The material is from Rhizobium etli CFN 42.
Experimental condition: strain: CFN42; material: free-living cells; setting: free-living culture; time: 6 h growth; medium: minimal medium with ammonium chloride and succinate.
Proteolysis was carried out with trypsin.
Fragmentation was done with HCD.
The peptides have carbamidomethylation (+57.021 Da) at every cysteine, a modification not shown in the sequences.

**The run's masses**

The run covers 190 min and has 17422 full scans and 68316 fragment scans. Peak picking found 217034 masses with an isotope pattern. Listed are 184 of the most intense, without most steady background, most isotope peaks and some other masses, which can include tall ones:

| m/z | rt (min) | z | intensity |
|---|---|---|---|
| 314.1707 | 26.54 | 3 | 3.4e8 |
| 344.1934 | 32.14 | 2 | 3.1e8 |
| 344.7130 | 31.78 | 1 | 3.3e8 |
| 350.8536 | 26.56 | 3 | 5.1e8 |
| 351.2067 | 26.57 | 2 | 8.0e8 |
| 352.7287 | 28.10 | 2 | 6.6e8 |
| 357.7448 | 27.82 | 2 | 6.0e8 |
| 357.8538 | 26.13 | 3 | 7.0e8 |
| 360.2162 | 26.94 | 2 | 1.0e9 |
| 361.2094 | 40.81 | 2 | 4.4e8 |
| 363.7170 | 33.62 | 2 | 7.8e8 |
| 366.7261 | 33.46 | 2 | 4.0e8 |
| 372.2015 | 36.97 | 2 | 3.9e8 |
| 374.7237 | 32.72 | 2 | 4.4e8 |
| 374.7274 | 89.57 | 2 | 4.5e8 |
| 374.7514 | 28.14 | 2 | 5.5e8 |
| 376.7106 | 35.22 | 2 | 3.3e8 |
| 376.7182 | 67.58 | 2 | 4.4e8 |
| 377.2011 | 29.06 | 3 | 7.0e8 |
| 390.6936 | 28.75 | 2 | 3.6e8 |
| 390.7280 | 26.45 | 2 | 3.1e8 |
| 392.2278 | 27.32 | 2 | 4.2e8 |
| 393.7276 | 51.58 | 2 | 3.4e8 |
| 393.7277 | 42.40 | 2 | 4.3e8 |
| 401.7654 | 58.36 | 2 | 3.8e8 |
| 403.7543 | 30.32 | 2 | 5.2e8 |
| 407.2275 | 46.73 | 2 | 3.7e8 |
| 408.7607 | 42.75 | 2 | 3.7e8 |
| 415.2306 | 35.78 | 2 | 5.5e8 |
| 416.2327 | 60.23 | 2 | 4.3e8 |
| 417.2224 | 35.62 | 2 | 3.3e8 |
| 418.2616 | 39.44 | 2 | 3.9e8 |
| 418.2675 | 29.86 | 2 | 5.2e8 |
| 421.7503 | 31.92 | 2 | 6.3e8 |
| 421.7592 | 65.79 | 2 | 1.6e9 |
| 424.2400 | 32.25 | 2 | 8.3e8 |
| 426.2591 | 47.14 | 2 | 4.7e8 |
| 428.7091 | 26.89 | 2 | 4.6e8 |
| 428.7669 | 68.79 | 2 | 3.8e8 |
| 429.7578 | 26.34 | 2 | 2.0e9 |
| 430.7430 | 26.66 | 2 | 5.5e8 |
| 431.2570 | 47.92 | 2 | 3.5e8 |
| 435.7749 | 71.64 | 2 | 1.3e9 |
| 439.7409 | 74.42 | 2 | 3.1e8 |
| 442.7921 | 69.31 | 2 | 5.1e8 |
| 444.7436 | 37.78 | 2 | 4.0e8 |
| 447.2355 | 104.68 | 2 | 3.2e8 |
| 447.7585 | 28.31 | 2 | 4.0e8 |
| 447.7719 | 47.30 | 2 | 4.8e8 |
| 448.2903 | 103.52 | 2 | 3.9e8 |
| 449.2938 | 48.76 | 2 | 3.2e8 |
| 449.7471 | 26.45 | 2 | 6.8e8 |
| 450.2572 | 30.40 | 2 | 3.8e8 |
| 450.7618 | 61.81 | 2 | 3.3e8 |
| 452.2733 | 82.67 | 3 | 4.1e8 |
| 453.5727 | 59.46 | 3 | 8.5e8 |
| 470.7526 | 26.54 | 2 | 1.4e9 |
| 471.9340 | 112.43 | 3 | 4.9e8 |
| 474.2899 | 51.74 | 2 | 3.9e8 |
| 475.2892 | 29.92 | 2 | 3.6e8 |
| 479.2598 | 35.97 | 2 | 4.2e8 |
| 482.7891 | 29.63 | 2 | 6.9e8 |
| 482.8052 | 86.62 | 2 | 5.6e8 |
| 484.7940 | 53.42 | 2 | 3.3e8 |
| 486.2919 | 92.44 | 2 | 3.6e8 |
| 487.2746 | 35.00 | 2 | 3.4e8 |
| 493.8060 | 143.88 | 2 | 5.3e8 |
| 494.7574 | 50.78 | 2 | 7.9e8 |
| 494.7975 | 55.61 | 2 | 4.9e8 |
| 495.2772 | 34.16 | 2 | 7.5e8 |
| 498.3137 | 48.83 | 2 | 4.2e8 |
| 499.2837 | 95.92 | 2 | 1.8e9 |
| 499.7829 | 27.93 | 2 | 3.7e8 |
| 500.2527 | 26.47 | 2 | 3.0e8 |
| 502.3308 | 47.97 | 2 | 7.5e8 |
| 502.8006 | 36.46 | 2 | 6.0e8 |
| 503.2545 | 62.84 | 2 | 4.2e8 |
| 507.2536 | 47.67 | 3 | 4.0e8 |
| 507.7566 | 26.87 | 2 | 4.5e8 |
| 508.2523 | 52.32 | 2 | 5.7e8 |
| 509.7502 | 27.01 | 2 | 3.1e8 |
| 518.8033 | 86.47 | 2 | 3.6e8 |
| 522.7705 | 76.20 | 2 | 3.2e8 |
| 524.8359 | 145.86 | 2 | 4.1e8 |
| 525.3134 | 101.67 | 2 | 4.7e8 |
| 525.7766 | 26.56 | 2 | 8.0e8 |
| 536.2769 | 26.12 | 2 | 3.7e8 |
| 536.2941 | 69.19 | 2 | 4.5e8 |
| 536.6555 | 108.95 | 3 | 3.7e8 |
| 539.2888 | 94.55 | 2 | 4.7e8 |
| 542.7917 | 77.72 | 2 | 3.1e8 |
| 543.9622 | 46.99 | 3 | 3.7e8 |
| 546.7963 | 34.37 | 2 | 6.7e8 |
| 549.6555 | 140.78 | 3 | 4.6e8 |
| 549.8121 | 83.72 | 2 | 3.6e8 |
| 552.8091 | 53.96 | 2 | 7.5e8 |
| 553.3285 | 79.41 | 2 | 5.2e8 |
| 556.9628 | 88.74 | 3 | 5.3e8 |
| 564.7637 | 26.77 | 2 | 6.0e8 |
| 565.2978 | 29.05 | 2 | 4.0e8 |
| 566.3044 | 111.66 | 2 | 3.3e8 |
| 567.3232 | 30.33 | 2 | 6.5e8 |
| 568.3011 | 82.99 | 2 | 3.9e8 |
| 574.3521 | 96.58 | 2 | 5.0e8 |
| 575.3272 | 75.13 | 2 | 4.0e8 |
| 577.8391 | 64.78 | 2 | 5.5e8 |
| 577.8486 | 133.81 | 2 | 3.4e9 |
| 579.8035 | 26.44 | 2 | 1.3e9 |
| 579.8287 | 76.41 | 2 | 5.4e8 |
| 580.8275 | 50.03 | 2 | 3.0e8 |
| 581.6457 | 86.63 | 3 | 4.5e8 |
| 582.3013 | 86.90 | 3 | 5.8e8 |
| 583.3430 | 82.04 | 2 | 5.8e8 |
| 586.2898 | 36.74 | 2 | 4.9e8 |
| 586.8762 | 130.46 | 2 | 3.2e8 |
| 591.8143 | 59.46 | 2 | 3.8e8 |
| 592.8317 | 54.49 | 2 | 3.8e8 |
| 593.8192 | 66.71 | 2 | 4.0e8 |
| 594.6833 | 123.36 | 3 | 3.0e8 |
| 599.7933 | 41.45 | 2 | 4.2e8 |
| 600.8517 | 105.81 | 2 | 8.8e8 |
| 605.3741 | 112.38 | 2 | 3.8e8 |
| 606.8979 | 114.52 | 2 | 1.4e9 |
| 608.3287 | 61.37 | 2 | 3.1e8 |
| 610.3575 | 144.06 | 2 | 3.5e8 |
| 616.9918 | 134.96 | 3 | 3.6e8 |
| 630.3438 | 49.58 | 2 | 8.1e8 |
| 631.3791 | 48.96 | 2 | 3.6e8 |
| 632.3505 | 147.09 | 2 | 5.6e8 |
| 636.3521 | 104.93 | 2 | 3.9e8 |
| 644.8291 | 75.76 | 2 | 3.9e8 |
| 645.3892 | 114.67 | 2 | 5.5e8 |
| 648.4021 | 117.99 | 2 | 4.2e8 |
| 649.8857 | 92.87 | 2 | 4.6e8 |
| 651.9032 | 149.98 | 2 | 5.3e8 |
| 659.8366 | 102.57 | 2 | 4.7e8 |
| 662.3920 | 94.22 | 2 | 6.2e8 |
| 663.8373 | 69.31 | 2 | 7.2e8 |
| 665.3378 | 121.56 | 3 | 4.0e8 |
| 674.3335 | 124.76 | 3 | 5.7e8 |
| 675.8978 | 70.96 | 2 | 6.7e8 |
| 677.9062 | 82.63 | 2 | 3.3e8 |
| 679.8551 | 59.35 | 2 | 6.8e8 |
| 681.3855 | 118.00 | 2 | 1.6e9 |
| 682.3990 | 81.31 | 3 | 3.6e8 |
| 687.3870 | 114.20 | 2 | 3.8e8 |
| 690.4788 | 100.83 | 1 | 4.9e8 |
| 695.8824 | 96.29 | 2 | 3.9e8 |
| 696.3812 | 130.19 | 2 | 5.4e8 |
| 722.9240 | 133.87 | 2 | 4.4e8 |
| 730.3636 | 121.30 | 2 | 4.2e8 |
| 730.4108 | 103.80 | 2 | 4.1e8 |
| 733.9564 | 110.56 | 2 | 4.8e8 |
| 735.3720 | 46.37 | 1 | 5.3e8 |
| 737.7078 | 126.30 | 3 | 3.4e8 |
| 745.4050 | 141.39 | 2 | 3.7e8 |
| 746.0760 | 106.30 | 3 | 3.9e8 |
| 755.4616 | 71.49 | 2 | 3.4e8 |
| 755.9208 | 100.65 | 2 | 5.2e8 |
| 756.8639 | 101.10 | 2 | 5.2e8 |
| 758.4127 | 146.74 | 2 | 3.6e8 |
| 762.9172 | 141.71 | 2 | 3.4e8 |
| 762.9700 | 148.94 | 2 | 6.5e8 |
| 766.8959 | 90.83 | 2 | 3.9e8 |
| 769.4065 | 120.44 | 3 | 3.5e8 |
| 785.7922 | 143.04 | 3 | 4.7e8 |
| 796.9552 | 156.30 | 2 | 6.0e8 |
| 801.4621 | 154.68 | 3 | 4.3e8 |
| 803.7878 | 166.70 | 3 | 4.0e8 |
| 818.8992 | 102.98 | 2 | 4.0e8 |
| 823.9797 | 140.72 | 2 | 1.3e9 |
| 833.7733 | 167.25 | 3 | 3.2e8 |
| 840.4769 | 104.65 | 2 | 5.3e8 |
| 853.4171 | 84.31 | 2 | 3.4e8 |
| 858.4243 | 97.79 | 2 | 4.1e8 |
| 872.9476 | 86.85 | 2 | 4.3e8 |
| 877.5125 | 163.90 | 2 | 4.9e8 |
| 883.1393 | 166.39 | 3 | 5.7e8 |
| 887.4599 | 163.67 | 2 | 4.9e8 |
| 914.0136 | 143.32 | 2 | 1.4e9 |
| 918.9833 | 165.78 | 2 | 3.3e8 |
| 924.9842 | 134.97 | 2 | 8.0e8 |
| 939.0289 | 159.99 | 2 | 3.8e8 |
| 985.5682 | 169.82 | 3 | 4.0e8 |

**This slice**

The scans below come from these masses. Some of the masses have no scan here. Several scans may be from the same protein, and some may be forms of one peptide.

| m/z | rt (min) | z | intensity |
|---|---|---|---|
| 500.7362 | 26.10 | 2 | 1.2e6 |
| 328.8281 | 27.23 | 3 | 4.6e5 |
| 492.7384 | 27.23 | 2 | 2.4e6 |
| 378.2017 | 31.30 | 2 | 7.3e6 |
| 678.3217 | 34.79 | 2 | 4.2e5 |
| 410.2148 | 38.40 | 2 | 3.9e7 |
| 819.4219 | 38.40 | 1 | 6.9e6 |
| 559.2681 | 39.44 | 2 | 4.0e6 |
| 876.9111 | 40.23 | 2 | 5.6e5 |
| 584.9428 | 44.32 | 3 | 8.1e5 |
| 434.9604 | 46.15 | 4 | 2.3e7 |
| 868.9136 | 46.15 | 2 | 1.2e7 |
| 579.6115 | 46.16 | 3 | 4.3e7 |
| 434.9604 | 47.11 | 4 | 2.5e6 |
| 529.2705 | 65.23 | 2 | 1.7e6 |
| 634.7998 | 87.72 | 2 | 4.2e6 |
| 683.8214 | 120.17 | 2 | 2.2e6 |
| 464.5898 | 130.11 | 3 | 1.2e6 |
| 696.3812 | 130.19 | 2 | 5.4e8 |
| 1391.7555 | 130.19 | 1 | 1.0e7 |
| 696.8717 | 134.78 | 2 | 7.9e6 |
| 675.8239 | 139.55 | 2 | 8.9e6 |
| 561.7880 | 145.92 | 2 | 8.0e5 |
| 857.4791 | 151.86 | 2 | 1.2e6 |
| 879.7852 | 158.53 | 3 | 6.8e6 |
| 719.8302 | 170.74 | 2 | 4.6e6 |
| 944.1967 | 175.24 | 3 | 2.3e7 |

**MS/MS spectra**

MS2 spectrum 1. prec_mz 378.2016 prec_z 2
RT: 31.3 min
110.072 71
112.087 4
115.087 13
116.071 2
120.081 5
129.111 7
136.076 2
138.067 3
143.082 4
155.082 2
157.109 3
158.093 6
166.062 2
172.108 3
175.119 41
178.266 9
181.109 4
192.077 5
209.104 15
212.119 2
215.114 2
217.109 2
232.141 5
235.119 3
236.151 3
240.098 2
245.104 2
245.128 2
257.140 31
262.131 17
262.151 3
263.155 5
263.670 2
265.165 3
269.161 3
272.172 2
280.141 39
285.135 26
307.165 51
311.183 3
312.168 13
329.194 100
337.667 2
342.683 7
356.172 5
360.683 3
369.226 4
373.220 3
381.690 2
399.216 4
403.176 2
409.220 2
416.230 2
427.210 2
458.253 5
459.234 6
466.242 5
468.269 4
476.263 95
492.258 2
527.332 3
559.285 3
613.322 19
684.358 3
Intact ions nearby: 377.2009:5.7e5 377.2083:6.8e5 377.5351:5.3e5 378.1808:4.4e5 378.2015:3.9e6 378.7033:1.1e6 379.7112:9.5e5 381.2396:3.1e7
Top hit: AAHFPGR
Posterior probability: 99%
Assignments: [(175.119, "y1"), (232.141, "y2"), (329.194, "y3"), (476.263, "y4"), (613.322, "y5"), (307.165, "y5++"), (684.358, "y6"), (342.683, "y6++"), (143.082, "b2"), (280.141, "b3"), (427.210, "b4"), (157.109, "y1-H2O"), (158.093, "y1-NH3"), (215.114, "y2-NH3"), (311.183, "y3-H2O"), (312.168, "y3-NH3"), (458.253, "y4-H2O"), (459.234, "y4-NH3"), (262.131, "b3-H2O"), (115.087, "a2"), (399.216, "a4"), (155.082, "int(PG)"), (181.109, "int(AH-CO)"), (209.104, "int(AH)"), (245.128, "int(FP)"), (257.140, "int(HF-CO)"), (285.135, "int(HF)"), (356.172, "int(AHF)"), (110.072, "imm. H"), (112.087, "imm. R-NH3"), (120.081, "imm. F")]

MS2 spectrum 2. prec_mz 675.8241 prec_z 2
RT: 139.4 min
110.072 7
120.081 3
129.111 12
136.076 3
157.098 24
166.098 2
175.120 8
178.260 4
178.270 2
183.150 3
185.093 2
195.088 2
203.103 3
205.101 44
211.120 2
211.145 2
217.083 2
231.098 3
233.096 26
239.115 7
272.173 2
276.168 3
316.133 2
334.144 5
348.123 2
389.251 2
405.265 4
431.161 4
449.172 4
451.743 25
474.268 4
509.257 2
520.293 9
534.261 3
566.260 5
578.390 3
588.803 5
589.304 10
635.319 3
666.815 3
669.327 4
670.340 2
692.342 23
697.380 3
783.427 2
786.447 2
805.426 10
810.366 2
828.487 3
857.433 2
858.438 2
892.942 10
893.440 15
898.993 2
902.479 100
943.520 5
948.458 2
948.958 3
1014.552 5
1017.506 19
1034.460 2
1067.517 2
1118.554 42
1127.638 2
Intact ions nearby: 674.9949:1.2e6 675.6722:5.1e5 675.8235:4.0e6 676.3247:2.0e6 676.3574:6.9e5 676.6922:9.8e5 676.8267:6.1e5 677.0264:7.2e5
Top hit: TMTDPLGDMLTR
Posterior probability: 99%
Assignments: [(175.120, "y1"), (276.168, "y2"), (389.251, "y3"), (520.293, "y4"), (635.319, "y5"), (692.342, "y6"), (805.426, "y7"), (902.479, "y8"), (451.743, "y8++"), (1017.506, "y9"), (509.257, "y9++"), (1118.554, "y10"), (233.096, "b2"), (334.144, "b3"), (449.172, "b4"), (316.133, "b3-H2O"), (431.161, "b4-H2O"), (205.101, "a2"), (666.815, "parent-H2O++"), (183.150, "int(PL-CO)"), (211.145, "int(PL)"), (217.083, "int(TD)"), (348.123, "int(MTD)")]

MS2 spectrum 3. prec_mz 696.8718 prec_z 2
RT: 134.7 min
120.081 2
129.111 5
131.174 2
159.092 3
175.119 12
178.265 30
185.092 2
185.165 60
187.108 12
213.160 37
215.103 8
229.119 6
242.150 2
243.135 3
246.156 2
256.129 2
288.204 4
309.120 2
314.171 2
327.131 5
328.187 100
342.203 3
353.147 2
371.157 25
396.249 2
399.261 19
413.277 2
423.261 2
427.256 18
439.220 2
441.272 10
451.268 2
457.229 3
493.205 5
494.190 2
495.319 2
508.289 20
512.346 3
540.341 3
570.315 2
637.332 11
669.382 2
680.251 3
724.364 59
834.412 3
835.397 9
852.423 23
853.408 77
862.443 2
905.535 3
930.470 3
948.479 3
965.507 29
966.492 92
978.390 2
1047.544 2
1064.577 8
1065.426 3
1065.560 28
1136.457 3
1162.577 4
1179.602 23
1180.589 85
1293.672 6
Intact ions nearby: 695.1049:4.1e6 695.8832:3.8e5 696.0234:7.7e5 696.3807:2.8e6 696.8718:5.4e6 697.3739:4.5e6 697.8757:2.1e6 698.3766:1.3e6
Top hit: VLDVLQ[Deamidated]SEGYIR
Posterior probability: 99%
Assignments: [(175.119, "y1"), (288.204, "y2"), (451.268, "y3"), (508.289, "y4"), (637.332, "y5"), (724.364, "y6"), (853.408, "y7"), (966.492, "y8"), (1065.560, "y9"), (1180.589, "y10"), (1293.672, "y11"), (213.160, "b2"), (328.187, "b3"), (427.256, "b4"), (540.341, "b5"), (669.382, "b6"), (835.397, "y7-H2O"), (948.479, "y8-H2O"), (1047.544, "y9-H2O"), (1162.577, "y10-H2O"), (185.165, "a2"), (399.261, "a4"), (512.346, "a5"), (187.108, "int(DV-CO)"), (215.103, "int(DV)"), (229.119, "int(LD)"), (243.135, "int(LQ[Deamidated])"), (342.203, "int(VLQ[Deamidated])"), (441.272, "int(LDVL)"), (457.229, "int(DVLQ[Deamidated])")]

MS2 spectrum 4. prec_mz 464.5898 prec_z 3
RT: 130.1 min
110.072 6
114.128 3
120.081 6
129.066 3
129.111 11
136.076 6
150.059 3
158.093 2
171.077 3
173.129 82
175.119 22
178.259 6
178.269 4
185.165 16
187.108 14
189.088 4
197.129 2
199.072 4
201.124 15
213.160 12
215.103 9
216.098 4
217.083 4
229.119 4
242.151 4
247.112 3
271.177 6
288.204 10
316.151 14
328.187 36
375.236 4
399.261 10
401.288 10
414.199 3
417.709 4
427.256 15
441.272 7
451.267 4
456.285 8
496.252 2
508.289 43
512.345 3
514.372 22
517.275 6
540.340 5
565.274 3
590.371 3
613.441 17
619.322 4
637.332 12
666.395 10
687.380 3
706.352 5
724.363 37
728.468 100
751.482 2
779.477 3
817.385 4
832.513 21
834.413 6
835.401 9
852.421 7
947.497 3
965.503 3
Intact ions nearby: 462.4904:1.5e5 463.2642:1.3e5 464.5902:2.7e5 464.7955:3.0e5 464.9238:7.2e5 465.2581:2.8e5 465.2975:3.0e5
Compared with scan 3, the neutral mass is about 0.98 Da lighter. Shared peaks include scan 3's b4, b5, y1, y2, y3, y4, y5 and y6. Moved by the same mass: that scan's y7 to 852.421, y8 to 965.503.
Top hit: VLDVLQSEGYIR
Posterior probability: 99%
Assignments: [(175.119, "y1"), (288.204, "y2"), (451.267, "y3"), (508.289, "y4"), (637.332, "y5"), (724.363, "y6"), (852.421, "y7"), (965.503, "y8"), (213.160, "b2"), (328.187, "b3"), (427.256, "b4"), (540.340, "b5"), (158.093, "y1-NH3"), (271.177, "y2-NH3"), (619.322, "y5-H2O"), (706.352, "y6-H2O"), (834.413, "y7-H2O"), (835.401, "y7-NH3"), (417.709, "y7-H2O++"), (947.497, "y8-H2O"), (185.165, "a2"), (399.261, "a4"), (512.345, "a5"), (441.272, "int(LDVL)"), (136.076, "imm. Y")]

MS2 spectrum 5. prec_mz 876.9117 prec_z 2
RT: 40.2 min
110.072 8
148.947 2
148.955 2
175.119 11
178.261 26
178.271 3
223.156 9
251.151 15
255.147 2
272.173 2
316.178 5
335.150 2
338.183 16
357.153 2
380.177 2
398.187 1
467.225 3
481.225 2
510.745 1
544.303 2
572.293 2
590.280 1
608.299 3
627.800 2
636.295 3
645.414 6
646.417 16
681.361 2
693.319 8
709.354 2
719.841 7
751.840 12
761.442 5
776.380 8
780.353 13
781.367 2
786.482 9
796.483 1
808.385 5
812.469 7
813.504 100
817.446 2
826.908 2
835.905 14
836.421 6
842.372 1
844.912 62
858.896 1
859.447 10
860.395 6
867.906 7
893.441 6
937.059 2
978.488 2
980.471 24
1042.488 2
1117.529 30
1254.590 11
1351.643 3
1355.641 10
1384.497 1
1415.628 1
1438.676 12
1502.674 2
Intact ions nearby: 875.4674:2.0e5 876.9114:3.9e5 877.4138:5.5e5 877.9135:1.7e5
Top hit: HLM[Oxidation]THHSLSPEEYR
Posterior probability: 99%
Assignments: [(175.119, "y1"), (338.183, "y2"), (467.225, "y3"), (693.319, "y5"), (780.353, "y6"), (893.441, "y7"), (980.471, "y8"), (1117.529, "y9"), (1254.590, "y10"), (627.800, "y10++"), (1355.641, "y11"), (1502.674, "y12"), (751.840, "y12++"), (808.385, "y13++"), (251.151, "b2"), (398.187, "b3"), (636.295, "b5"), (1438.676, "y12-CH4SO"), (719.841, "y12-CH4SO++"), (776.380, "y13-CH4SO++"), (380.177, "b3-H2O"), (481.225, "b4-H2O"), (572.293, "b5-CH4SO"), (709.354, "b6-CH4SO"), (842.372, "b7-H2O"), (1042.488, "b9-H2O"), (1351.643, "b12-CH4SO"), (223.156, "a2"), (608.299, "a5"), (844.912, "parent-CH4SO++"), (867.906, "parent-H2O++"), (110.072, "imm. H")]

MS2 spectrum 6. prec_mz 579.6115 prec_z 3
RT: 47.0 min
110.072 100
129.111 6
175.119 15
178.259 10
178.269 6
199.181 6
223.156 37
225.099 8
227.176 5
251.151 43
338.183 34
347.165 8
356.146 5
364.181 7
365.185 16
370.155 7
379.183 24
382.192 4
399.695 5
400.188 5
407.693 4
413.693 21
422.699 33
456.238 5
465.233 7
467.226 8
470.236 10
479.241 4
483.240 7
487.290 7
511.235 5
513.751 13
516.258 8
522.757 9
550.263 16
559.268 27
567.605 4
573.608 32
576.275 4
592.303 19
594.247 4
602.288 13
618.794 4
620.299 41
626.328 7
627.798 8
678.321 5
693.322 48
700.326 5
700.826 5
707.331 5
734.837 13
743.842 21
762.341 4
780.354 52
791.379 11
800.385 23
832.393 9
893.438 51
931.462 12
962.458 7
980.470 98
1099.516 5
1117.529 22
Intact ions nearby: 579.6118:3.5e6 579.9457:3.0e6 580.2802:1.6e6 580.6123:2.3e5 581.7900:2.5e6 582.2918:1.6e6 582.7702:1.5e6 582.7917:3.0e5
Compared with scan 5, the neutral mass is about 16.00 Da lighter. Shared peaks include that scan's y2, y3, y5, y6, y7, y8, y9 and y10++. Moved by the same mass, divided by the ion's charge: that scan's b3 to 382.192, b5 to 620.299, y12++ to 743.842, y13++ to 800.385.
Top hit: HLMTHHSLSPEEYR
Posterior probability: 99%
Assignments: [(175.119, "y1"), (338.183, "y2"), (467.226, "y3"), (693.322, "y5"), (347.165, "y5++"), (780.354, "y6"), (893.438, "y7"), (980.470, "y8"), (1117.529, "y9"), (559.268, "y9++"), (627.798, "y10++"), (678.321, "y11++"), (743.842, "y12++"), (800.385, "y13++"), (251.151, "b2"), (382.192, "b3"), (483.240, "b4"), (620.299, "b5"), (379.183, "b6++"), (422.699, "b7++"), (479.241, "b8++"), (522.757, "b9++"), (700.326, "b12++"), (762.341, "y6-H2O"), (962.458, "y8-H2O"), (1099.516, "y9-H2O"), (550.263, "y9-H2O++"), (618.794, "y10-H2O++"), (734.837, "y12-H2O++"), (791.379, "y13-H2O++"), (364.181, "b3-H2O"), (465.233, "b4-H2O"), (602.288, "b5-H2O"), (413.693, "b7-H2O++"), (470.236, "b8-H2O++"), (513.751, "b9-H2O++"), (223.156, "a2"), (592.303, "a5"), (573.608, "parent-H2O+++"), (225.099, "int(HS)"), (356.146, "int(PEE)"), (370.155, "int(MTH)"), (110.072, "imm. H"), (700.826, "b12++ M+1")]

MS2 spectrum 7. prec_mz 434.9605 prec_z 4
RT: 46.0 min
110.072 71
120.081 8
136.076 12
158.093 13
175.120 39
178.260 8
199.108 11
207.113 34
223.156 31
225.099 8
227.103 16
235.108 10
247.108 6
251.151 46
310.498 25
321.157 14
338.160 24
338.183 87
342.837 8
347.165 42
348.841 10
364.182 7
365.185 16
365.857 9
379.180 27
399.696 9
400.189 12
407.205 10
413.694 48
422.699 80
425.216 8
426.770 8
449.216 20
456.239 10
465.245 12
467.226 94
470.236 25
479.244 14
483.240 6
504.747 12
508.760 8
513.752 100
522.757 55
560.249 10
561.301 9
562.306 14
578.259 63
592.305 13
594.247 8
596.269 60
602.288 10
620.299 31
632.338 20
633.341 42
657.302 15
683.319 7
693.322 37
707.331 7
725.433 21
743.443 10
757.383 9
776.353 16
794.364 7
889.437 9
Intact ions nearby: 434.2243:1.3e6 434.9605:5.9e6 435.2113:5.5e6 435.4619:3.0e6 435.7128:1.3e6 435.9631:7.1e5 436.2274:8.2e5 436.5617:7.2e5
The same neutral mass as scan 6, at another charge. Shared peaks include scan 6's b7++, b8++, b9++, y1, y2, y3, y5 and y5++.
Top hit: HLMTHHSLSPEEYR
Posterior probability: 99%
Assignments: [(175.120, "y1"), (338.183, "y2"), (467.226, "y3"), (596.269, "y4"), (693.322, "y5"), (347.165, "y5++"), (251.151, "b2"), (483.240, "b4"), (620.299, "b5"), (379.180, "b6++"), (422.699, "b7++"), (479.244, "b8++"), (522.757, "b9++"), (348.841, "b9+++"), (158.093, "y1-NH3"), (321.157, "y2-NH3"), (449.216, "y3-H2O"), (578.259, "y4-H2O"), (338.160, "y5-H2O++"), (364.182, "b3-H2O"), (602.288, "b5-H2O"), (413.694, "b7-H2O++"), (470.236, "b8-H2O++"), (513.752, "b9-H2O++"), (223.156, "a2"), (592.305, "a5"), (199.108, "int(PE-CO)"), (225.099, "int(HS)"), (227.103, "int(PE)"), (425.216, "int(HSLS)"), (110.072, "imm. H"), (136.076, "imm. Y")]

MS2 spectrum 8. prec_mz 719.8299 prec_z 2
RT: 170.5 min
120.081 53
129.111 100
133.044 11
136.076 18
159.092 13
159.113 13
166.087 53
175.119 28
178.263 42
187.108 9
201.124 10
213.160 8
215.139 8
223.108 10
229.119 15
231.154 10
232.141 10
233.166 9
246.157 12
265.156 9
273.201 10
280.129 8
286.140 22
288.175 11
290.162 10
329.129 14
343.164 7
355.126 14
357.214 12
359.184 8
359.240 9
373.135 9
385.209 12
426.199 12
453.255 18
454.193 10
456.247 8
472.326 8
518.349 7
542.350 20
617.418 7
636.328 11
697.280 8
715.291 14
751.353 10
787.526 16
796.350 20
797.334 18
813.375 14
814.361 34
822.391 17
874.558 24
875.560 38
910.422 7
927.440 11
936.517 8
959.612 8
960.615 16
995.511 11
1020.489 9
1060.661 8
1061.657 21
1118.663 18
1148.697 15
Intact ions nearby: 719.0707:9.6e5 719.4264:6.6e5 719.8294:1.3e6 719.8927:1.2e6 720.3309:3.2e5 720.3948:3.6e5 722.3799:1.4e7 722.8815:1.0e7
Top hit: EQN[Deamidated]VGGEVLCSVF
Posterior probability: 50%
Competing matches: EQ[Deamidated]NVGGEVLCSVF, probability 45%
Same sequence; the site is what is uncertain.
Assignments, assuming the first: [(166.087, "y1"), (265.156, "y2"), (373.135, "b3"), (715.291, "b7"), (814.361, "b8"), (927.440, "b9"), (355.126, "b3-H2O"), (454.193, "b4-H2O"), (697.280, "b7-H2O"), (796.350, "b8-H2O"), (797.334, "b8-NH3"), (286.140, "int(GEV)"), (343.164, "int(QN[Deamidated]V)"), (120.081, "imm. F"), (133.044, "imm. C(cam)")]

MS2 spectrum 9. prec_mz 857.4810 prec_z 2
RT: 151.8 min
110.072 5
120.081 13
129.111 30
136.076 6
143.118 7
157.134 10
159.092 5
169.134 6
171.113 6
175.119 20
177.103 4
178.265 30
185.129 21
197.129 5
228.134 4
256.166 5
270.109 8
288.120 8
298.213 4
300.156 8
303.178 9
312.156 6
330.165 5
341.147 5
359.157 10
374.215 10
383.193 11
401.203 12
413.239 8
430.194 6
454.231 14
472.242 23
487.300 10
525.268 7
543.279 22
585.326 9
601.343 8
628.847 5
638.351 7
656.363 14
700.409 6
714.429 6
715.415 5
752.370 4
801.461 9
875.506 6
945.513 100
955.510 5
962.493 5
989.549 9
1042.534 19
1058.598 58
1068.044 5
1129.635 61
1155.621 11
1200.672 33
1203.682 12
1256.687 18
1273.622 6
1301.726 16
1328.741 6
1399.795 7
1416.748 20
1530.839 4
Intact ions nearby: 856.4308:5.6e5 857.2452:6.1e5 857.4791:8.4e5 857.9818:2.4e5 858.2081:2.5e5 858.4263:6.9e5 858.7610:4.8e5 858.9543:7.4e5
Top hit: IAIDTAALSGSINLAGAR
Posterior probability: 99%
Assignments: [(175.119, "y1"), (303.178, "y3"), (374.215, "y4"), (487.300, "y5"), (601.343, "y6"), (714.429, "y7"), (801.461, "y8"), (945.513, "y10"), (1058.598, "y11"), (1129.635, "y12"), (1200.672, "y13"), (1301.726, "y14"), (1416.748, "y15"), (185.129, "b2"), (298.213, "b3"), (413.239, "b4"), (585.326, "b6"), (656.363, "b7"), (638.351, "b7-H2O"), (157.134, "a2"), (228.134, "int(IN)"), (256.166, "int(AAL)"), (270.109, "int(DTA-H2O)"), (288.120, "int(DTA)"), (300.156, "int(AID)"), (312.156, "int(IDT-H2O)"), (330.165, "int(IDT)"), (359.157, "int(DTAA)"), (401.203, "int(AIDT)")]

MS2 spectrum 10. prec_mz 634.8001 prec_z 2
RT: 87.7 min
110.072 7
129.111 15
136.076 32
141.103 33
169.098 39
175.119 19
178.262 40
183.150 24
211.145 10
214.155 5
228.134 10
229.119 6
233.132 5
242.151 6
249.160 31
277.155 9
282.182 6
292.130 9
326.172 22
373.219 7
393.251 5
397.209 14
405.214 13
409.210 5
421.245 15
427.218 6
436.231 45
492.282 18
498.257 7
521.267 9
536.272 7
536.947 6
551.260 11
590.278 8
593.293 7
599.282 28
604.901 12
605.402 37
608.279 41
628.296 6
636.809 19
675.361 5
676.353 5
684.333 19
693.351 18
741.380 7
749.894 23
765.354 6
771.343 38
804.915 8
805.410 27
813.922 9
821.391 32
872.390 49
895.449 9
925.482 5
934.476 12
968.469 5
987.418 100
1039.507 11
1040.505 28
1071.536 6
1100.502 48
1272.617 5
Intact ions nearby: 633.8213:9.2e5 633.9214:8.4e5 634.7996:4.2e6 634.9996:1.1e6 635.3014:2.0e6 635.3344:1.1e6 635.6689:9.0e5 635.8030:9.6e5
Top hit: APIDTYGN[Deamidated]GGFR
Posterior probability: 99%
Assignments: [(175.119, "y1"), (436.231, "y4"), (551.260, "y5"), (608.279, "y6"), (771.343, "y7"), (872.390, "y8"), (987.418, "y9"), (1100.502, "y10"), (599.282, "y11++"), (169.098, "b2"), (282.182, "b3"), (397.209, "b4"), (498.257, "b5"), (590.278, "y11-H2O++"), (141.103, "a2"), (183.150, "int(PI-CO)"), (211.145, "int(PI)"), (229.119, "int(ID)"), (326.172, "int(PID)"), (427.218, "int(PIDT)"), (136.076, "imm. Y")]

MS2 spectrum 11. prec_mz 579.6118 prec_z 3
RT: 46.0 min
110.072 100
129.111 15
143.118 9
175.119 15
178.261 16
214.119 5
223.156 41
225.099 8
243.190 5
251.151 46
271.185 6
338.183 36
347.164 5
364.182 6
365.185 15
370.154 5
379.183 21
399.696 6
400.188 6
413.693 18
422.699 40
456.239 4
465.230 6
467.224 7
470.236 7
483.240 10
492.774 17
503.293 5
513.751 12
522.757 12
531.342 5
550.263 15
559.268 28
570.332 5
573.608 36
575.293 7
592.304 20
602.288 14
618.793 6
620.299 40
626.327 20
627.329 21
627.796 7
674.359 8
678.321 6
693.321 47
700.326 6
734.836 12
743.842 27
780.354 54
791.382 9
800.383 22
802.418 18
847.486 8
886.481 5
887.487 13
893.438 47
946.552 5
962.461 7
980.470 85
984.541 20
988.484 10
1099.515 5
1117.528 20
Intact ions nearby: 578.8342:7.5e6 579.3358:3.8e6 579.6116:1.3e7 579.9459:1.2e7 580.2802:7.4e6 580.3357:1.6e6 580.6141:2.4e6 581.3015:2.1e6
The same neutral mass as scan 7, at another charge and at about the same time. The peaks in common include scan 7's b6++, b7++, b9++, y1, y2, y3, y5 and y5++.
Top hit: HLMTHHSLSPEEYR
Posterior probability: 99%
Assignments: [(175.119, "y1"), (338.183, "y2"), (467.224, "y3"), (693.321, "y5"), (347.164, "y5++"), (780.354, "y6"), (893.438, "y7"), (980.470, "y8"), (1117.528, "y9"), (559.268, "y9++"), (627.796, "y10++"), (678.321, "y11++"), (743.842, "y12++"), (800.383, "y13++"), (251.151, "b2"), (483.240, "b4"), (620.299, "b5"), (379.183, "b6++"), (422.699, "b7++"), (522.757, "b9++"), (700.326, "b12++"), (962.461, "y8-H2O"), (1099.515, "y9-H2O"), (550.263, "y9-H2O++"), (618.793, "y10-H2O++"), (734.836, "y12-H2O++"), (791.382, "y13-H2O++"), (364.182, "b3-H2O"), (465.230, "b4-H2O"), (602.288, "b5-H2O"), (413.693, "b7-H2O++"), (470.236, "b8-H2O++"), (513.751, "b9-H2O++"), (223.156, "a2"), (592.304, "a5"), (573.608, "parent-H2O+++"), (225.099, "int(HS)"), (370.154, "int(MTH)"), (110.072, "imm. H")]

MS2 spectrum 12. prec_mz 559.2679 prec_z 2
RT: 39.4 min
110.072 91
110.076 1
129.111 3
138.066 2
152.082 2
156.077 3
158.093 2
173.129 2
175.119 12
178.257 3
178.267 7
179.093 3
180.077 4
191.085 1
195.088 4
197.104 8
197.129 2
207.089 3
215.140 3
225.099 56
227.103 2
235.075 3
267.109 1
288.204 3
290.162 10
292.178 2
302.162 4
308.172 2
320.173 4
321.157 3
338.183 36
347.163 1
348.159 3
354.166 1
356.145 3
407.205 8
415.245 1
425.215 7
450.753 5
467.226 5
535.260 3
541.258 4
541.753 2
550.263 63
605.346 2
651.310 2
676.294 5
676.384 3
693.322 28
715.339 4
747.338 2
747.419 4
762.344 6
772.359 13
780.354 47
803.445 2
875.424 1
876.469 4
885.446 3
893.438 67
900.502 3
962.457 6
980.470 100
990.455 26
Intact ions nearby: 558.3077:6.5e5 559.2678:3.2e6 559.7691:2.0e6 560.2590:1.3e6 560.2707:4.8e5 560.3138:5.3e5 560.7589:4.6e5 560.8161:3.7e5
Compared with scan 6, the neutral mass is about 619.29 Da lighter. Shared peaks include that scan's y1, y3, y5, y5++, y7 and y8.
Top hit: HSLSPEEYR
Posterior probability: 99%
Assignments: [(175.119, "y1"), (467.226, "y3"), (693.322, "y5"), (347.163, "y5++"), (893.438, "y7"), (980.470, "y8"), (225.099, "b2"), (338.183, "b3"), (425.215, "b4"), (651.310, "b6"), (780.354, "b7"), (158.093, "y1-NH3"), (321.157, "y2-NH3"), (676.294, "y5-NH3"), (875.424, "y7-H2O"), (962.457, "y8-H2O"), (207.089, "b2-H2O"), (320.173, "b3-H2O"), (407.205, "b4-H2O"), (762.344, "b7-H2O"), (197.104, "a2"), (550.263, "parent-H2O++"), (227.103, "int(PE)"), (356.145, "int(PEE)"), (110.072, "imm. H")]

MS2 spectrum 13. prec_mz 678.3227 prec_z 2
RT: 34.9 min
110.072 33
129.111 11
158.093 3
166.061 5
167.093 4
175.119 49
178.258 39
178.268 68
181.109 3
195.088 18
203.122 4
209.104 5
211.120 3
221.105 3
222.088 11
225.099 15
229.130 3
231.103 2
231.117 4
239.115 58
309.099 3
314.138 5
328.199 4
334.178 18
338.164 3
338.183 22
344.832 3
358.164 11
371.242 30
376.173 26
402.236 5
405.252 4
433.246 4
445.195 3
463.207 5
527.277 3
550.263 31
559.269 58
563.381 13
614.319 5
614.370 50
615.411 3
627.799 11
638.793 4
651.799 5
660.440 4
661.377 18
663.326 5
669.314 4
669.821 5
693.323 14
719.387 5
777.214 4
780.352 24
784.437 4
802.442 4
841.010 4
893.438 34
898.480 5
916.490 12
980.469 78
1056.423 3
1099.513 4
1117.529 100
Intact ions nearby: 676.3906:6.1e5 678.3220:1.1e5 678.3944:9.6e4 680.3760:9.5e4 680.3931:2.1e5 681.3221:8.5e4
Against scan 12, the neutral mass is about 238.11 Da heavier. Recurring here: scan 12's y1, y5, y7 and y8. Shifted by that mass: that scan's b2 to 463.207 (b4 here), b4 to 663.326 (b6 here).
Top hit: THHSLSPEEYR
Posterior probability: 99%
Assignments: [(175.119, "y1"), (338.183, "y2"), (693.323, "y5"), (780.352, "y6"), (893.438, "y7"), (980.469, "y8"), (1117.529, "y9"), (559.269, "y9++"), (627.799, "y10++"), (239.115, "b2"), (376.173, "b3"), (463.207, "b4"), (663.326, "b6"), (158.093, "y1-NH3"), (1099.513, "y9-H2O"), (550.263, "y9-H2O++"), (221.105, "b2-H2O"), (358.164, "b3-H2O"), (445.195, "b4-H2O"), (211.120, "a2"), (669.314, "parent-H2O++"), (225.099, "int(HS)"), (314.138, "int(SPE)"), (110.072, "imm. H"), (669.821, "parent-H2O++ M+1")]

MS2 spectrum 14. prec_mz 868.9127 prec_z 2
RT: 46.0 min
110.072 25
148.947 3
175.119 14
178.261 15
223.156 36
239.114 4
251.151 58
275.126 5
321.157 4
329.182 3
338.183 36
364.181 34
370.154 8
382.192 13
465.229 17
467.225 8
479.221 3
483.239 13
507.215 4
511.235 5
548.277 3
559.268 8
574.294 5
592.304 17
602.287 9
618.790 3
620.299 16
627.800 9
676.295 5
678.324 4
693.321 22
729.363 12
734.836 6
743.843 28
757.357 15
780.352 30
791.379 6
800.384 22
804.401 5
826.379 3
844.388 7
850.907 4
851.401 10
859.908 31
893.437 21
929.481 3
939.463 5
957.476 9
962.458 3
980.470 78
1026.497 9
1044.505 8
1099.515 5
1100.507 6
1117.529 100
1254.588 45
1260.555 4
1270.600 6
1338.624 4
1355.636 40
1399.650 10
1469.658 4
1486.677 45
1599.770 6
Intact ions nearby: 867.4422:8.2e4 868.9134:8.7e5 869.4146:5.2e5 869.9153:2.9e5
Same neutral mass as scan 6, in a different charge state. The peaks in common include that scan's y7, y8, y9, y9++, y10++, y11++, y12++ and y13++.
Top hit: HLMTHHSLSPEEYR
Posterior probability: 99%
Assignments: [(175.119, "y1"), (338.183, "y2"), (467.225, "y3"), (693.321, "y5"), (780.352, "y6"), (893.437, "y7"), (980.470, "y8"), (1117.529, "y9"), (559.268, "y9++"), (1254.588, "y10"), (627.800, "y10++"), (1355.636, "y11"), (678.324, "y11++"), (1486.677, "y12"), (743.843, "y12++"), (1599.770, "y13"), (800.384, "y13++"), (251.151, "b2"), (382.192, "b3"), (483.239, "b4"), (620.299, "b5"), (757.357, "b6"), (844.388, "b7"), (957.476, "b8"), (1044.505, "b9"), (1270.600, "b11"), (1399.650, "b12"), (321.157, "y2-NH3"), (676.295, "y5-NH3"), (962.458, "y8-H2O"), (1099.515, "y9-H2O"), (1100.507, "y9-NH3"), (618.790, "y10-H2O++"), (1469.658, "y12-NH3"), (734.836, "y12-H2O++"), (791.379, "y13-H2O++"), (364.181, "b3-H2O"), (465.229, "b4-H2O"), (602.287, "b5-H2O"), (826.379, "b7-H2O"), (939.463, "b8-H2O"), (1026.497, "b9-H2O"), (223.156, "a2"), (592.304, "a5"), (729.363, "a6"), (929.481, "a8"), (859.908, "parent-H2O++"), (239.114, "int(TH)"), (275.126, "int(HH)"), (370.154, "int(MTH)"), (507.215, "int(MTHH)"), (110.072, "imm. H")]

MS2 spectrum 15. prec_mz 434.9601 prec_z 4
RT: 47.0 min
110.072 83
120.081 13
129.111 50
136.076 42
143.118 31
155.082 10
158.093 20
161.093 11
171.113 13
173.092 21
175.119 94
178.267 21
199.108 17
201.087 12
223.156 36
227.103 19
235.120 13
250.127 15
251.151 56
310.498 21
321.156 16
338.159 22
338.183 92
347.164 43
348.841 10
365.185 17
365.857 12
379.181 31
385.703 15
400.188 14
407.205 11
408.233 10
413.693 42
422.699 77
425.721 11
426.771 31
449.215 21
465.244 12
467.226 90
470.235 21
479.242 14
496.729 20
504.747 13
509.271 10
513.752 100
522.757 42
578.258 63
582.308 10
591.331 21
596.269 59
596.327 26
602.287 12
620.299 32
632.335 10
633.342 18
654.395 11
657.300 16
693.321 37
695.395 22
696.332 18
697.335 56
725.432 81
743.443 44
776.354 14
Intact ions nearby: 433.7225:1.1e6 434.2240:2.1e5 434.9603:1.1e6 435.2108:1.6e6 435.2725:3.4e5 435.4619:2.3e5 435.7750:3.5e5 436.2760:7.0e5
Same neutral mass as scan 14, at another charge. The peaks in common include that scan's b2, b5, y1, y2, y3 and y5.
Top hit: HLMTHHSLSPEEYR
Posterior probability: 99%
Assignments: [(175.119, "y1"), (338.183, "y2"), (467.226, "y3"), (596.269, "y4"), (693.321, "y5"), (347.164, "y5++"), (251.151, "b2"), (620.299, "b5"), (379.181, "b6++"), (422.699, "b7++"), (479.242, "b8++"), (522.757, "b9++"), (348.841, "b9+++"), (158.093, "y1-NH3"), (321.156, "y2-NH3"), (449.215, "y3-H2O"), (578.258, "y4-H2O"), (338.159, "y5-H2O++"), (602.287, "b5-H2O"), (413.693, "b7-H2O++"), (470.235, "b8-H2O++"), (513.752, "b9-H2O++"), (223.156, "a2"), (199.108, "int(PE-CO)"), (227.103, "int(PE)"), (110.072, "imm. H"), (136.076, "imm. Y")]

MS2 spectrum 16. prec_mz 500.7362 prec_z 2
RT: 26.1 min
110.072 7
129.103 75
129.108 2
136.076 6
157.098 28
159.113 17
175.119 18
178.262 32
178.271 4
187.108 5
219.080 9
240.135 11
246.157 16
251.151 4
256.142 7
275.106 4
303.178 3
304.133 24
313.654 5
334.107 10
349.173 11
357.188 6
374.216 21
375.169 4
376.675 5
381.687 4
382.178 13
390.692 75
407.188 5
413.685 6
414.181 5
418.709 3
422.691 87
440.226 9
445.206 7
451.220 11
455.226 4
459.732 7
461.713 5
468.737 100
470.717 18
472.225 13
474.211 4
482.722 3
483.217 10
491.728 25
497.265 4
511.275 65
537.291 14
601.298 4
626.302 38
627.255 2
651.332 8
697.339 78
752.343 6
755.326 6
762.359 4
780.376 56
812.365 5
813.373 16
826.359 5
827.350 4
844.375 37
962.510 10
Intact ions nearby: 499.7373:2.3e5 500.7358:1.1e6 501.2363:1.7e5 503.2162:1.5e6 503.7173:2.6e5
Top hit: GVM[Oxidation]ADHQAR
Posterior probability: 99%
Assignments: [(175.119, "y1"), (246.157, "y2"), (374.216, "y3"), (511.275, "y4"), (256.142, "y4++"), (626.302, "y5"), (313.654, "y5++"), (697.339, "y6"), (349.173, "y6++"), (844.375, "y7"), (422.691, "y7++"), (472.225, "y8++"), (157.098, "b2"), (304.133, "b3"), (375.169, "b4"), (627.255, "b6"), (826.359, "b8"), (413.685, "b8++"), (357.188, "y3-NH3"), (780.376, "y7-CH4SO"), (827.350, "y7-NH3"), (390.692, "y7-CH4SO++"), (414.181, "y7-NH3++"), (440.226, "y8-CH4SO++"), (240.135, "b3-CH4SO"), (762.359, "b8-CH4SO"), (129.103, "a2"), (468.737, "parent-CH4SO++"), (491.728, "parent-H2O++"), (219.080, "int(M[Oxidation]A)"), (334.107, "int(M[Oxidation]AD)"), (110.072, "imm. H")]

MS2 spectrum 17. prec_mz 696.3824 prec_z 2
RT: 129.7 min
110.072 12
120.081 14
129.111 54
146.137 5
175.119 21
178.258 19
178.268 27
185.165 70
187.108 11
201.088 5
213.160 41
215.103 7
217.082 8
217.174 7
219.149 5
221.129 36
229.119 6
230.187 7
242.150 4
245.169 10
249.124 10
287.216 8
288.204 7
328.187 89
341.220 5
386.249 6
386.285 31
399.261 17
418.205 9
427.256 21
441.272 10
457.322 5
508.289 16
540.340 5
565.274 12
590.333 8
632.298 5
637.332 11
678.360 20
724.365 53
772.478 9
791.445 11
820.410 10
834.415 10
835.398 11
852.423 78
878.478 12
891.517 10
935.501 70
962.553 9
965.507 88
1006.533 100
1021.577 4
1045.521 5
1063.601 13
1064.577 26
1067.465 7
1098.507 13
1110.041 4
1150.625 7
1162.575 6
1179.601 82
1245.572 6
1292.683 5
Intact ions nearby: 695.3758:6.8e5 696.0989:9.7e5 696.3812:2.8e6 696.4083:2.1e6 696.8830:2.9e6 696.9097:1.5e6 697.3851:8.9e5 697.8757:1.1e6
The same neutral mass as scan 4, at another charge and at about the same time. Shared peaks include scan 4's b5, y1, y2, y4, y5, y6, y7 and y8.
Top hit: VLDVLQSEGYIR
Posterior probability: 99%
Assignments: [(175.119, "y1"), (288.204, "y2"), (508.289, "y4"), (637.332, "y5"), (724.365, "y6"), (852.423, "y7"), (965.507, "y8"), (1064.577, "y9"), (1179.601, "y10"), (1292.683, "y11"), (213.160, "b2"), (328.187, "b3"), (427.256, "b4"), (540.340, "b5"), (834.415, "y7-H2O"), (835.398, "y7-NH3"), (418.205, "y7-NH3++"), (1162.575, "y10-NH3"), (185.165, "a2"), (399.261, "a4"), (187.108, "int(DV-CO)"), (215.103, "int(DV)"), (217.082, "int(SE)"), (229.119, "int(LD)"), (242.150, "int(LQ)"), (341.220, "int(VLQ)"), (441.272, "int(LDVL)")]

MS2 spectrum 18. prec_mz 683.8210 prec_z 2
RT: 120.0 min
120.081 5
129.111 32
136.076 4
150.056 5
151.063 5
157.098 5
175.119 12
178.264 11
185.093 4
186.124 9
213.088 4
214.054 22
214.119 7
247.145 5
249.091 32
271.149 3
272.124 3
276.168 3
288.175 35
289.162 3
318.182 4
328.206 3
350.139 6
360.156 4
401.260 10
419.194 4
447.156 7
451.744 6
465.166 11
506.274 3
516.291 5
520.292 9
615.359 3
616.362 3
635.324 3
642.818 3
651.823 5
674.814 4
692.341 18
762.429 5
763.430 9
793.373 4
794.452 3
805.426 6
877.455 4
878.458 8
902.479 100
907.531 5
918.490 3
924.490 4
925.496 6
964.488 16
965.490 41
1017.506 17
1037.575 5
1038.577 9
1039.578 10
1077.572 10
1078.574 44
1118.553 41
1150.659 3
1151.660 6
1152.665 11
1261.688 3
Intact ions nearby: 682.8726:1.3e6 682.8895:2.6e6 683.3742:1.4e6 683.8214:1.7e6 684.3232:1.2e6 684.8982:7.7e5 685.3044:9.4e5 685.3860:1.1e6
Compared with scan 2, the neutral mass is about 15.99 Da heavier. Recurring here: scan 2's y4, y5, y6, y7, y8, y8++, y9 and y10. Shifted by that mass: scan 2's b2 to 249.091, b3 to 350.139, b4 to 465.166.
Top hit: TM[Oxidation]TDPLGDMLTR
Posterior probability: 99%
Assignments: [(175.119, "y1"), (276.168, "y2"), (520.292, "y4"), (635.324, "y5"), (692.341, "y6"), (805.426, "y7"), (902.479, "y8"), (451.744, "y8++"), (1017.506, "y9"), (1118.553, "y10"), (249.091, "b2"), (350.139, "b3"), (465.166, "b4"), (185.093, "b2-CH4SO"), (447.156, "b4-H2O"), (651.823, "parent-CH4SO++"), (674.814, "parent-H2O++")]

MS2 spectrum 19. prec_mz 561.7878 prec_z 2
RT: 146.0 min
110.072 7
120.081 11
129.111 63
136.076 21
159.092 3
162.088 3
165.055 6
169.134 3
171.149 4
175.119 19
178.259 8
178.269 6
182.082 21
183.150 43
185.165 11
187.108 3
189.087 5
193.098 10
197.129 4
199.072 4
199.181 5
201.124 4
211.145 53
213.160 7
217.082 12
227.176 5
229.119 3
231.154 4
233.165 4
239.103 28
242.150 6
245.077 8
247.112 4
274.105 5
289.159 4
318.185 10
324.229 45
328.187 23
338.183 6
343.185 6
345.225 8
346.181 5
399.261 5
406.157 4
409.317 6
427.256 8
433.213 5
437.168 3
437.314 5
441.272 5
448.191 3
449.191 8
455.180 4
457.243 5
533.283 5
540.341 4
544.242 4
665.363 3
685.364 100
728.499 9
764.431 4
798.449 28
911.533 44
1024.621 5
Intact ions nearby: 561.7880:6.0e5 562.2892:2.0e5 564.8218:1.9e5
Compared with scan 4, this peptide measures about 269.19 Da lighter. The peaks in common include that scan's b2, b3, b4 and b5. Shifted by that mass: that scan's y3 to 182.082 (y1 here), y4 to 239.103 (y2 here), y6 to 455.180 (y4 here).
Top hit: VLDVLQSEGY
Posterior probability: 99%
Assignments: [(182.082, "y1"), (239.103, "y2"), (455.180, "y4"), (213.160, "b2"), (328.187, "b3"), (427.256, "b4"), (540.341, "b5"), (437.168, "y4-H2O"), (185.165, "a2"), (399.261, "a4"), (136.076, "imm. Y")]

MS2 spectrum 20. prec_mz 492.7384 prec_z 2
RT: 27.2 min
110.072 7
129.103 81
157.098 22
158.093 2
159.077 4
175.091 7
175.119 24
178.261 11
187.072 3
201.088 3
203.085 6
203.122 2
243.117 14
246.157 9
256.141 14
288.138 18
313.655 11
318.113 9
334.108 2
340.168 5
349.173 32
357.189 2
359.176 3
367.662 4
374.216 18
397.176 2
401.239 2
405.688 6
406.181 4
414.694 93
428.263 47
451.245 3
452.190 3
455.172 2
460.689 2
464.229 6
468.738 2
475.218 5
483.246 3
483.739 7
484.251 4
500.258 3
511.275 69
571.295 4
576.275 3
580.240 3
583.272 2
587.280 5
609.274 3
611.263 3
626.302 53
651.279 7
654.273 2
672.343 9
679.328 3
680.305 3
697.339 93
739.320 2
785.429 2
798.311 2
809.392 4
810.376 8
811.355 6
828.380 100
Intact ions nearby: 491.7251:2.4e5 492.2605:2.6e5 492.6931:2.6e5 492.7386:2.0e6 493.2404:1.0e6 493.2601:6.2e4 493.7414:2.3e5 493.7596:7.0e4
Relative to scan 16, this peptide measures about 16.00 Da lighter. The peaks in common include scan 16's y2, y3, y4, y4++, y5, y5++, y6 and y6++. Moved by the same mass, divided by the ion's charge: that scan's b3 to 288.138, b4 to 359.176, b6 to 611.263, y7 to 828.380, y7++ to 414.694.
Top hit: GVMADHQAR
Posterior probability: 99%
Assignments: [(175.119, "y1"), (246.157, "y2"), (374.216, "y3"), (511.275, "y4"), (256.141, "y4++"), (626.302, "y5"), (313.655, "y5++"), (697.339, "y6"), (349.173, "y6++"), (828.380, "y7"), (414.694, "y7++"), (464.229, "y8++"), (157.098, "b2"), (288.138, "b3"), (359.176, "b4"), (611.263, "b6"), (739.320, "b7"), (158.093, "y1-NH3"), (357.189, "y3-NH3"), (609.274, "y5-NH3"), (679.328, "y6-H2O"), (340.168, "y6-H2O++"), (810.376, "y7-H2O"), (811.355, "y7-NH3"), (406.181, "y7-NH3++"), (129.103, "a2"), (583.272, "a6"), (483.739, "parent-H2O++"), (159.077, "int(AD-CO)"), (175.091, "int(MA-CO)"), (187.072, "int(AD)"), (203.085, "int(MA)"), (318.113, "int(MAD)"), (452.190, "int(ADHQ)"), (455.172, "int(MADH)"), (110.072, "imm. H")]
Probably co-isolated: EAITATHSR [z=2] - b2 201.088, y4 500.258, y5 571.295, y6 672.343, y7 785.429

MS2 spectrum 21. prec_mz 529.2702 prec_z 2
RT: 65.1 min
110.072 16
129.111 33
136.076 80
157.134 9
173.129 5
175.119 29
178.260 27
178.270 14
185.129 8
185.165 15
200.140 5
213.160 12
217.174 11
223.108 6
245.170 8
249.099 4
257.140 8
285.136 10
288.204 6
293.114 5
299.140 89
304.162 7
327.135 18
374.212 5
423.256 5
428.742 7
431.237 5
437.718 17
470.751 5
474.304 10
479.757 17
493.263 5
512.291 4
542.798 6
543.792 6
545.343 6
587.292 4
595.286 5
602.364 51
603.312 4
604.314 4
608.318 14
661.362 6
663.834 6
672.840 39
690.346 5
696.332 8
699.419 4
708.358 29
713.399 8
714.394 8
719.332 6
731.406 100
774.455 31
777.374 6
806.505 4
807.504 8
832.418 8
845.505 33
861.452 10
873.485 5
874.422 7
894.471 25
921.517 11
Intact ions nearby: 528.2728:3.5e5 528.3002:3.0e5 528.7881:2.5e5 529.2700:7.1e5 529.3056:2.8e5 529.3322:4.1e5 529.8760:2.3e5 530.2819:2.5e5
Top hit: YYEGASVIR
Posterior probability: 99%
Assignments: [(175.119, "y1"), (288.204, "y2"), (474.304, "y4"), (545.343, "y5"), (602.364, "y6"), (731.406, "y7"), (894.471, "y8"), (327.135, "b2"), (713.399, "y7-H2O"), (299.140, "a2"), (185.165, "int(VI-CO)"), (213.160, "int(VI)"), (293.114, "int(YE)"), (136.076, "imm. Y")]

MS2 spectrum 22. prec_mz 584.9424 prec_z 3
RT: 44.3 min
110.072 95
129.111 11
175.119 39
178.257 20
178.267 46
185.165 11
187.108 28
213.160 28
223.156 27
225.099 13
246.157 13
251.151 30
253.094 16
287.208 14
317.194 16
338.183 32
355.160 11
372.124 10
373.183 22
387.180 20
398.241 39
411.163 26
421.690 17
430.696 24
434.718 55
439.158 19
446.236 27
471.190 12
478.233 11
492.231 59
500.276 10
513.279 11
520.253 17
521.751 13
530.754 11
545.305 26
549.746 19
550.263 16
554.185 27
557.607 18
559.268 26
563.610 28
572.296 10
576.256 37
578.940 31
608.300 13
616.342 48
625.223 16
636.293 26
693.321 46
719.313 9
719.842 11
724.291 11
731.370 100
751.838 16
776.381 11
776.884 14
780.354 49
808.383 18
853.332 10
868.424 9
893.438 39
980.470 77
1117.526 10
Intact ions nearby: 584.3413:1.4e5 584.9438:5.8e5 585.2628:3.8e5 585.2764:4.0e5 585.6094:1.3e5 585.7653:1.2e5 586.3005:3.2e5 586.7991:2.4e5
Same neutral mass as scan 5, in a different charge state, but 4 min later. The peaks in common include scan 5's y2, y5, y6, y7, y8, y9, y12++ and y13++.
Top hit: HLM[Oxidation]THHSLSPEEYR
Posterior probability: 99%
Assignments: [(175.119, "y1"), (338.183, "y2"), (693.321, "y5"), (780.354, "y6"), (893.438, "y7"), (980.470, "y8"), (1117.526, "y9"), (559.268, "y9++"), (751.838, "y12++"), (808.383, "y13++"), (251.151, "b2"), (636.293, "b5"), (387.180, "b6++"), (430.696, "b7++"), (530.754, "b9++"), (550.263, "y9-H2O++"), (719.842, "y12-CH4SO++"), (776.381, "y13-CH4SO++"), (572.296, "b5-CH4SO"), (421.690, "b7-H2O++"), (478.233, "b8-H2O++"), (521.751, "b9-H2O++"), (223.156, "a2"), (608.300, "a5"), (563.610, "parent-CH4SO+++"), (578.940, "parent-H2O+++"), (225.099, "int(HS)"), (110.072, "imm. H"), (776.884, "y13-CH4SO++ M+1")]

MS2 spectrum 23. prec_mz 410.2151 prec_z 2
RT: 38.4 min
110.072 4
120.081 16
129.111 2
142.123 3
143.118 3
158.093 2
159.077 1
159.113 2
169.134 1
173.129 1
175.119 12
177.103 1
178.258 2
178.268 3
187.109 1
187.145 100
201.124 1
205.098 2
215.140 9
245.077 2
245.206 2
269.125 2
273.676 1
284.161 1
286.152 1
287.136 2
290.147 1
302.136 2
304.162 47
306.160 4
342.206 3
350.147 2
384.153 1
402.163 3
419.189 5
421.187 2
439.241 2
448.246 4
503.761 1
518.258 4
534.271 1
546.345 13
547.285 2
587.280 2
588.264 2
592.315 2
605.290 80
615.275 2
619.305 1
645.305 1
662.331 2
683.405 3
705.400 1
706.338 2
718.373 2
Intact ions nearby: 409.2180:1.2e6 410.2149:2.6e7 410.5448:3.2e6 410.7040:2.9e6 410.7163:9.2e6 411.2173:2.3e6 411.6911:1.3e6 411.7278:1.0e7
Top hit: TISVDER
Posterior probability: 98%
Assignments: [(175.119, "y1"), (304.162, "y2"), (419.189, "y3"), (518.258, "y4"), (605.290, "y5"), (718.373, "y6"), (215.140, "b2"), (645.305, "b6"), (158.093, "y1-NH3"), (286.152, "y2-H2O"), (287.136, "y2-NH3"), (402.163, "y3-NH3"), (587.280, "y5-H2O"), (588.264, "y5-NH3"), (284.161, "b3-H2O"), (187.145, "a2"), (159.113, "int(SV-CO)"), (173.129, "int(IS-CO)"), (187.109, "int(SV)"), (201.124, "int(IS)"), (245.077, "int(DE)"), (302.136, "int(SVD)")]

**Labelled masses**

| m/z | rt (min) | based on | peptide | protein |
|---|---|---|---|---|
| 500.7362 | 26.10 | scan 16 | GVM[Oxidation]ADHQAR | rpsH |
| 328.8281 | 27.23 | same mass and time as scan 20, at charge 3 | GVMADHQAR | rpsH |
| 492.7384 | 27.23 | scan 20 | GVMADHQAR | rpsH |
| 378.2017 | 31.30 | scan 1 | AAHFPGR | Hypothetical conserved protein (Q2K960) |
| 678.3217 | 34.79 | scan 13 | THHSLSPEEYR | rosR |
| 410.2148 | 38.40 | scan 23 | TISVDER | yidC |
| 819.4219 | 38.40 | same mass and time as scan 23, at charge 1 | TISVDER | yidC |
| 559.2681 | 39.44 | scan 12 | HSLSPEEYR | rosR |
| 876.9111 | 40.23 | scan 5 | HLM[Oxidation]THHSLSPEEYR | rosR |
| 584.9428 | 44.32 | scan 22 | HLM[Oxidation]THHSLSPEEYR | rosR |
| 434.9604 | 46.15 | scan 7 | HLMTHHSLSPEEYR | rosR |
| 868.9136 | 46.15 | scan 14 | HLMTHHSLSPEEYR | rosR |
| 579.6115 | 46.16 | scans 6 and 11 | HLMTHHSLSPEEYR | rosR |
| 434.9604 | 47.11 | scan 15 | HLMTHHSLSPEEYR | rosR |
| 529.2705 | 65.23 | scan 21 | YYEGASVIR | rpsH |
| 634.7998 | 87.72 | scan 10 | APIDTYGN[Deamidated]GGFR | Hypothetical conserved protein (Q2K960) |
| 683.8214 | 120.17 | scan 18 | TM[Oxidation]TDPLGDMLTR | rpsH |
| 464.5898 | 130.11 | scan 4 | VLDVLQSEGYIR | rpsH |
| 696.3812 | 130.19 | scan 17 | VLDVLQSEGYIR | rpsH |
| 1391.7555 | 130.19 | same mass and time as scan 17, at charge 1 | VLDVLQSEGYIR | rpsH |
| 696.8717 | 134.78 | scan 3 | VLDVLQ[Deamidated]SEGYIR | rpsH |
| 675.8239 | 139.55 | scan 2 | TMTDPLGDMLTR | rpsH |
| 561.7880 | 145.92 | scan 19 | VLDVLQSEGY | rpsH |
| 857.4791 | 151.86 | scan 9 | IAIDTAALSGSINLAGAR | yidC |
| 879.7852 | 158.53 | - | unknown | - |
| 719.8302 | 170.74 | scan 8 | EQN[Deamidated]VGGEVLCSVF (site uncertain) | rpsH |
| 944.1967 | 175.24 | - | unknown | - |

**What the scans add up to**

- Scans 1 and 10: 2 peptides of Hypothetical conserved protein (RHE_CH01833, Q2K960). These scans cover residues 9-27 of its 128 residues.
- Scans 2, 3, 4, 8, 16, 17, 18, 19, 20 and 21: 6 peptides of Small ribosomal subunit protein uS8 (rpsH, Q2K9K2). These scans cover residues 2-13, 36-47, 67-75 and 111-132 of its 132 residues.
- Scans 5, 6, 7, 11, 12, 13, 14, 15 and 22: 3 peptides of Transcriptional regulatory protein RosR (rosR, Q52741). These scans cover residues 92-105 of its 143 residues.
- Scans 9 and 23: 2 peptides of Membrane protein insertase YidC (yidC, Q2KD27). These scans cover residues 87-104 and 187-193 of its 597 residues.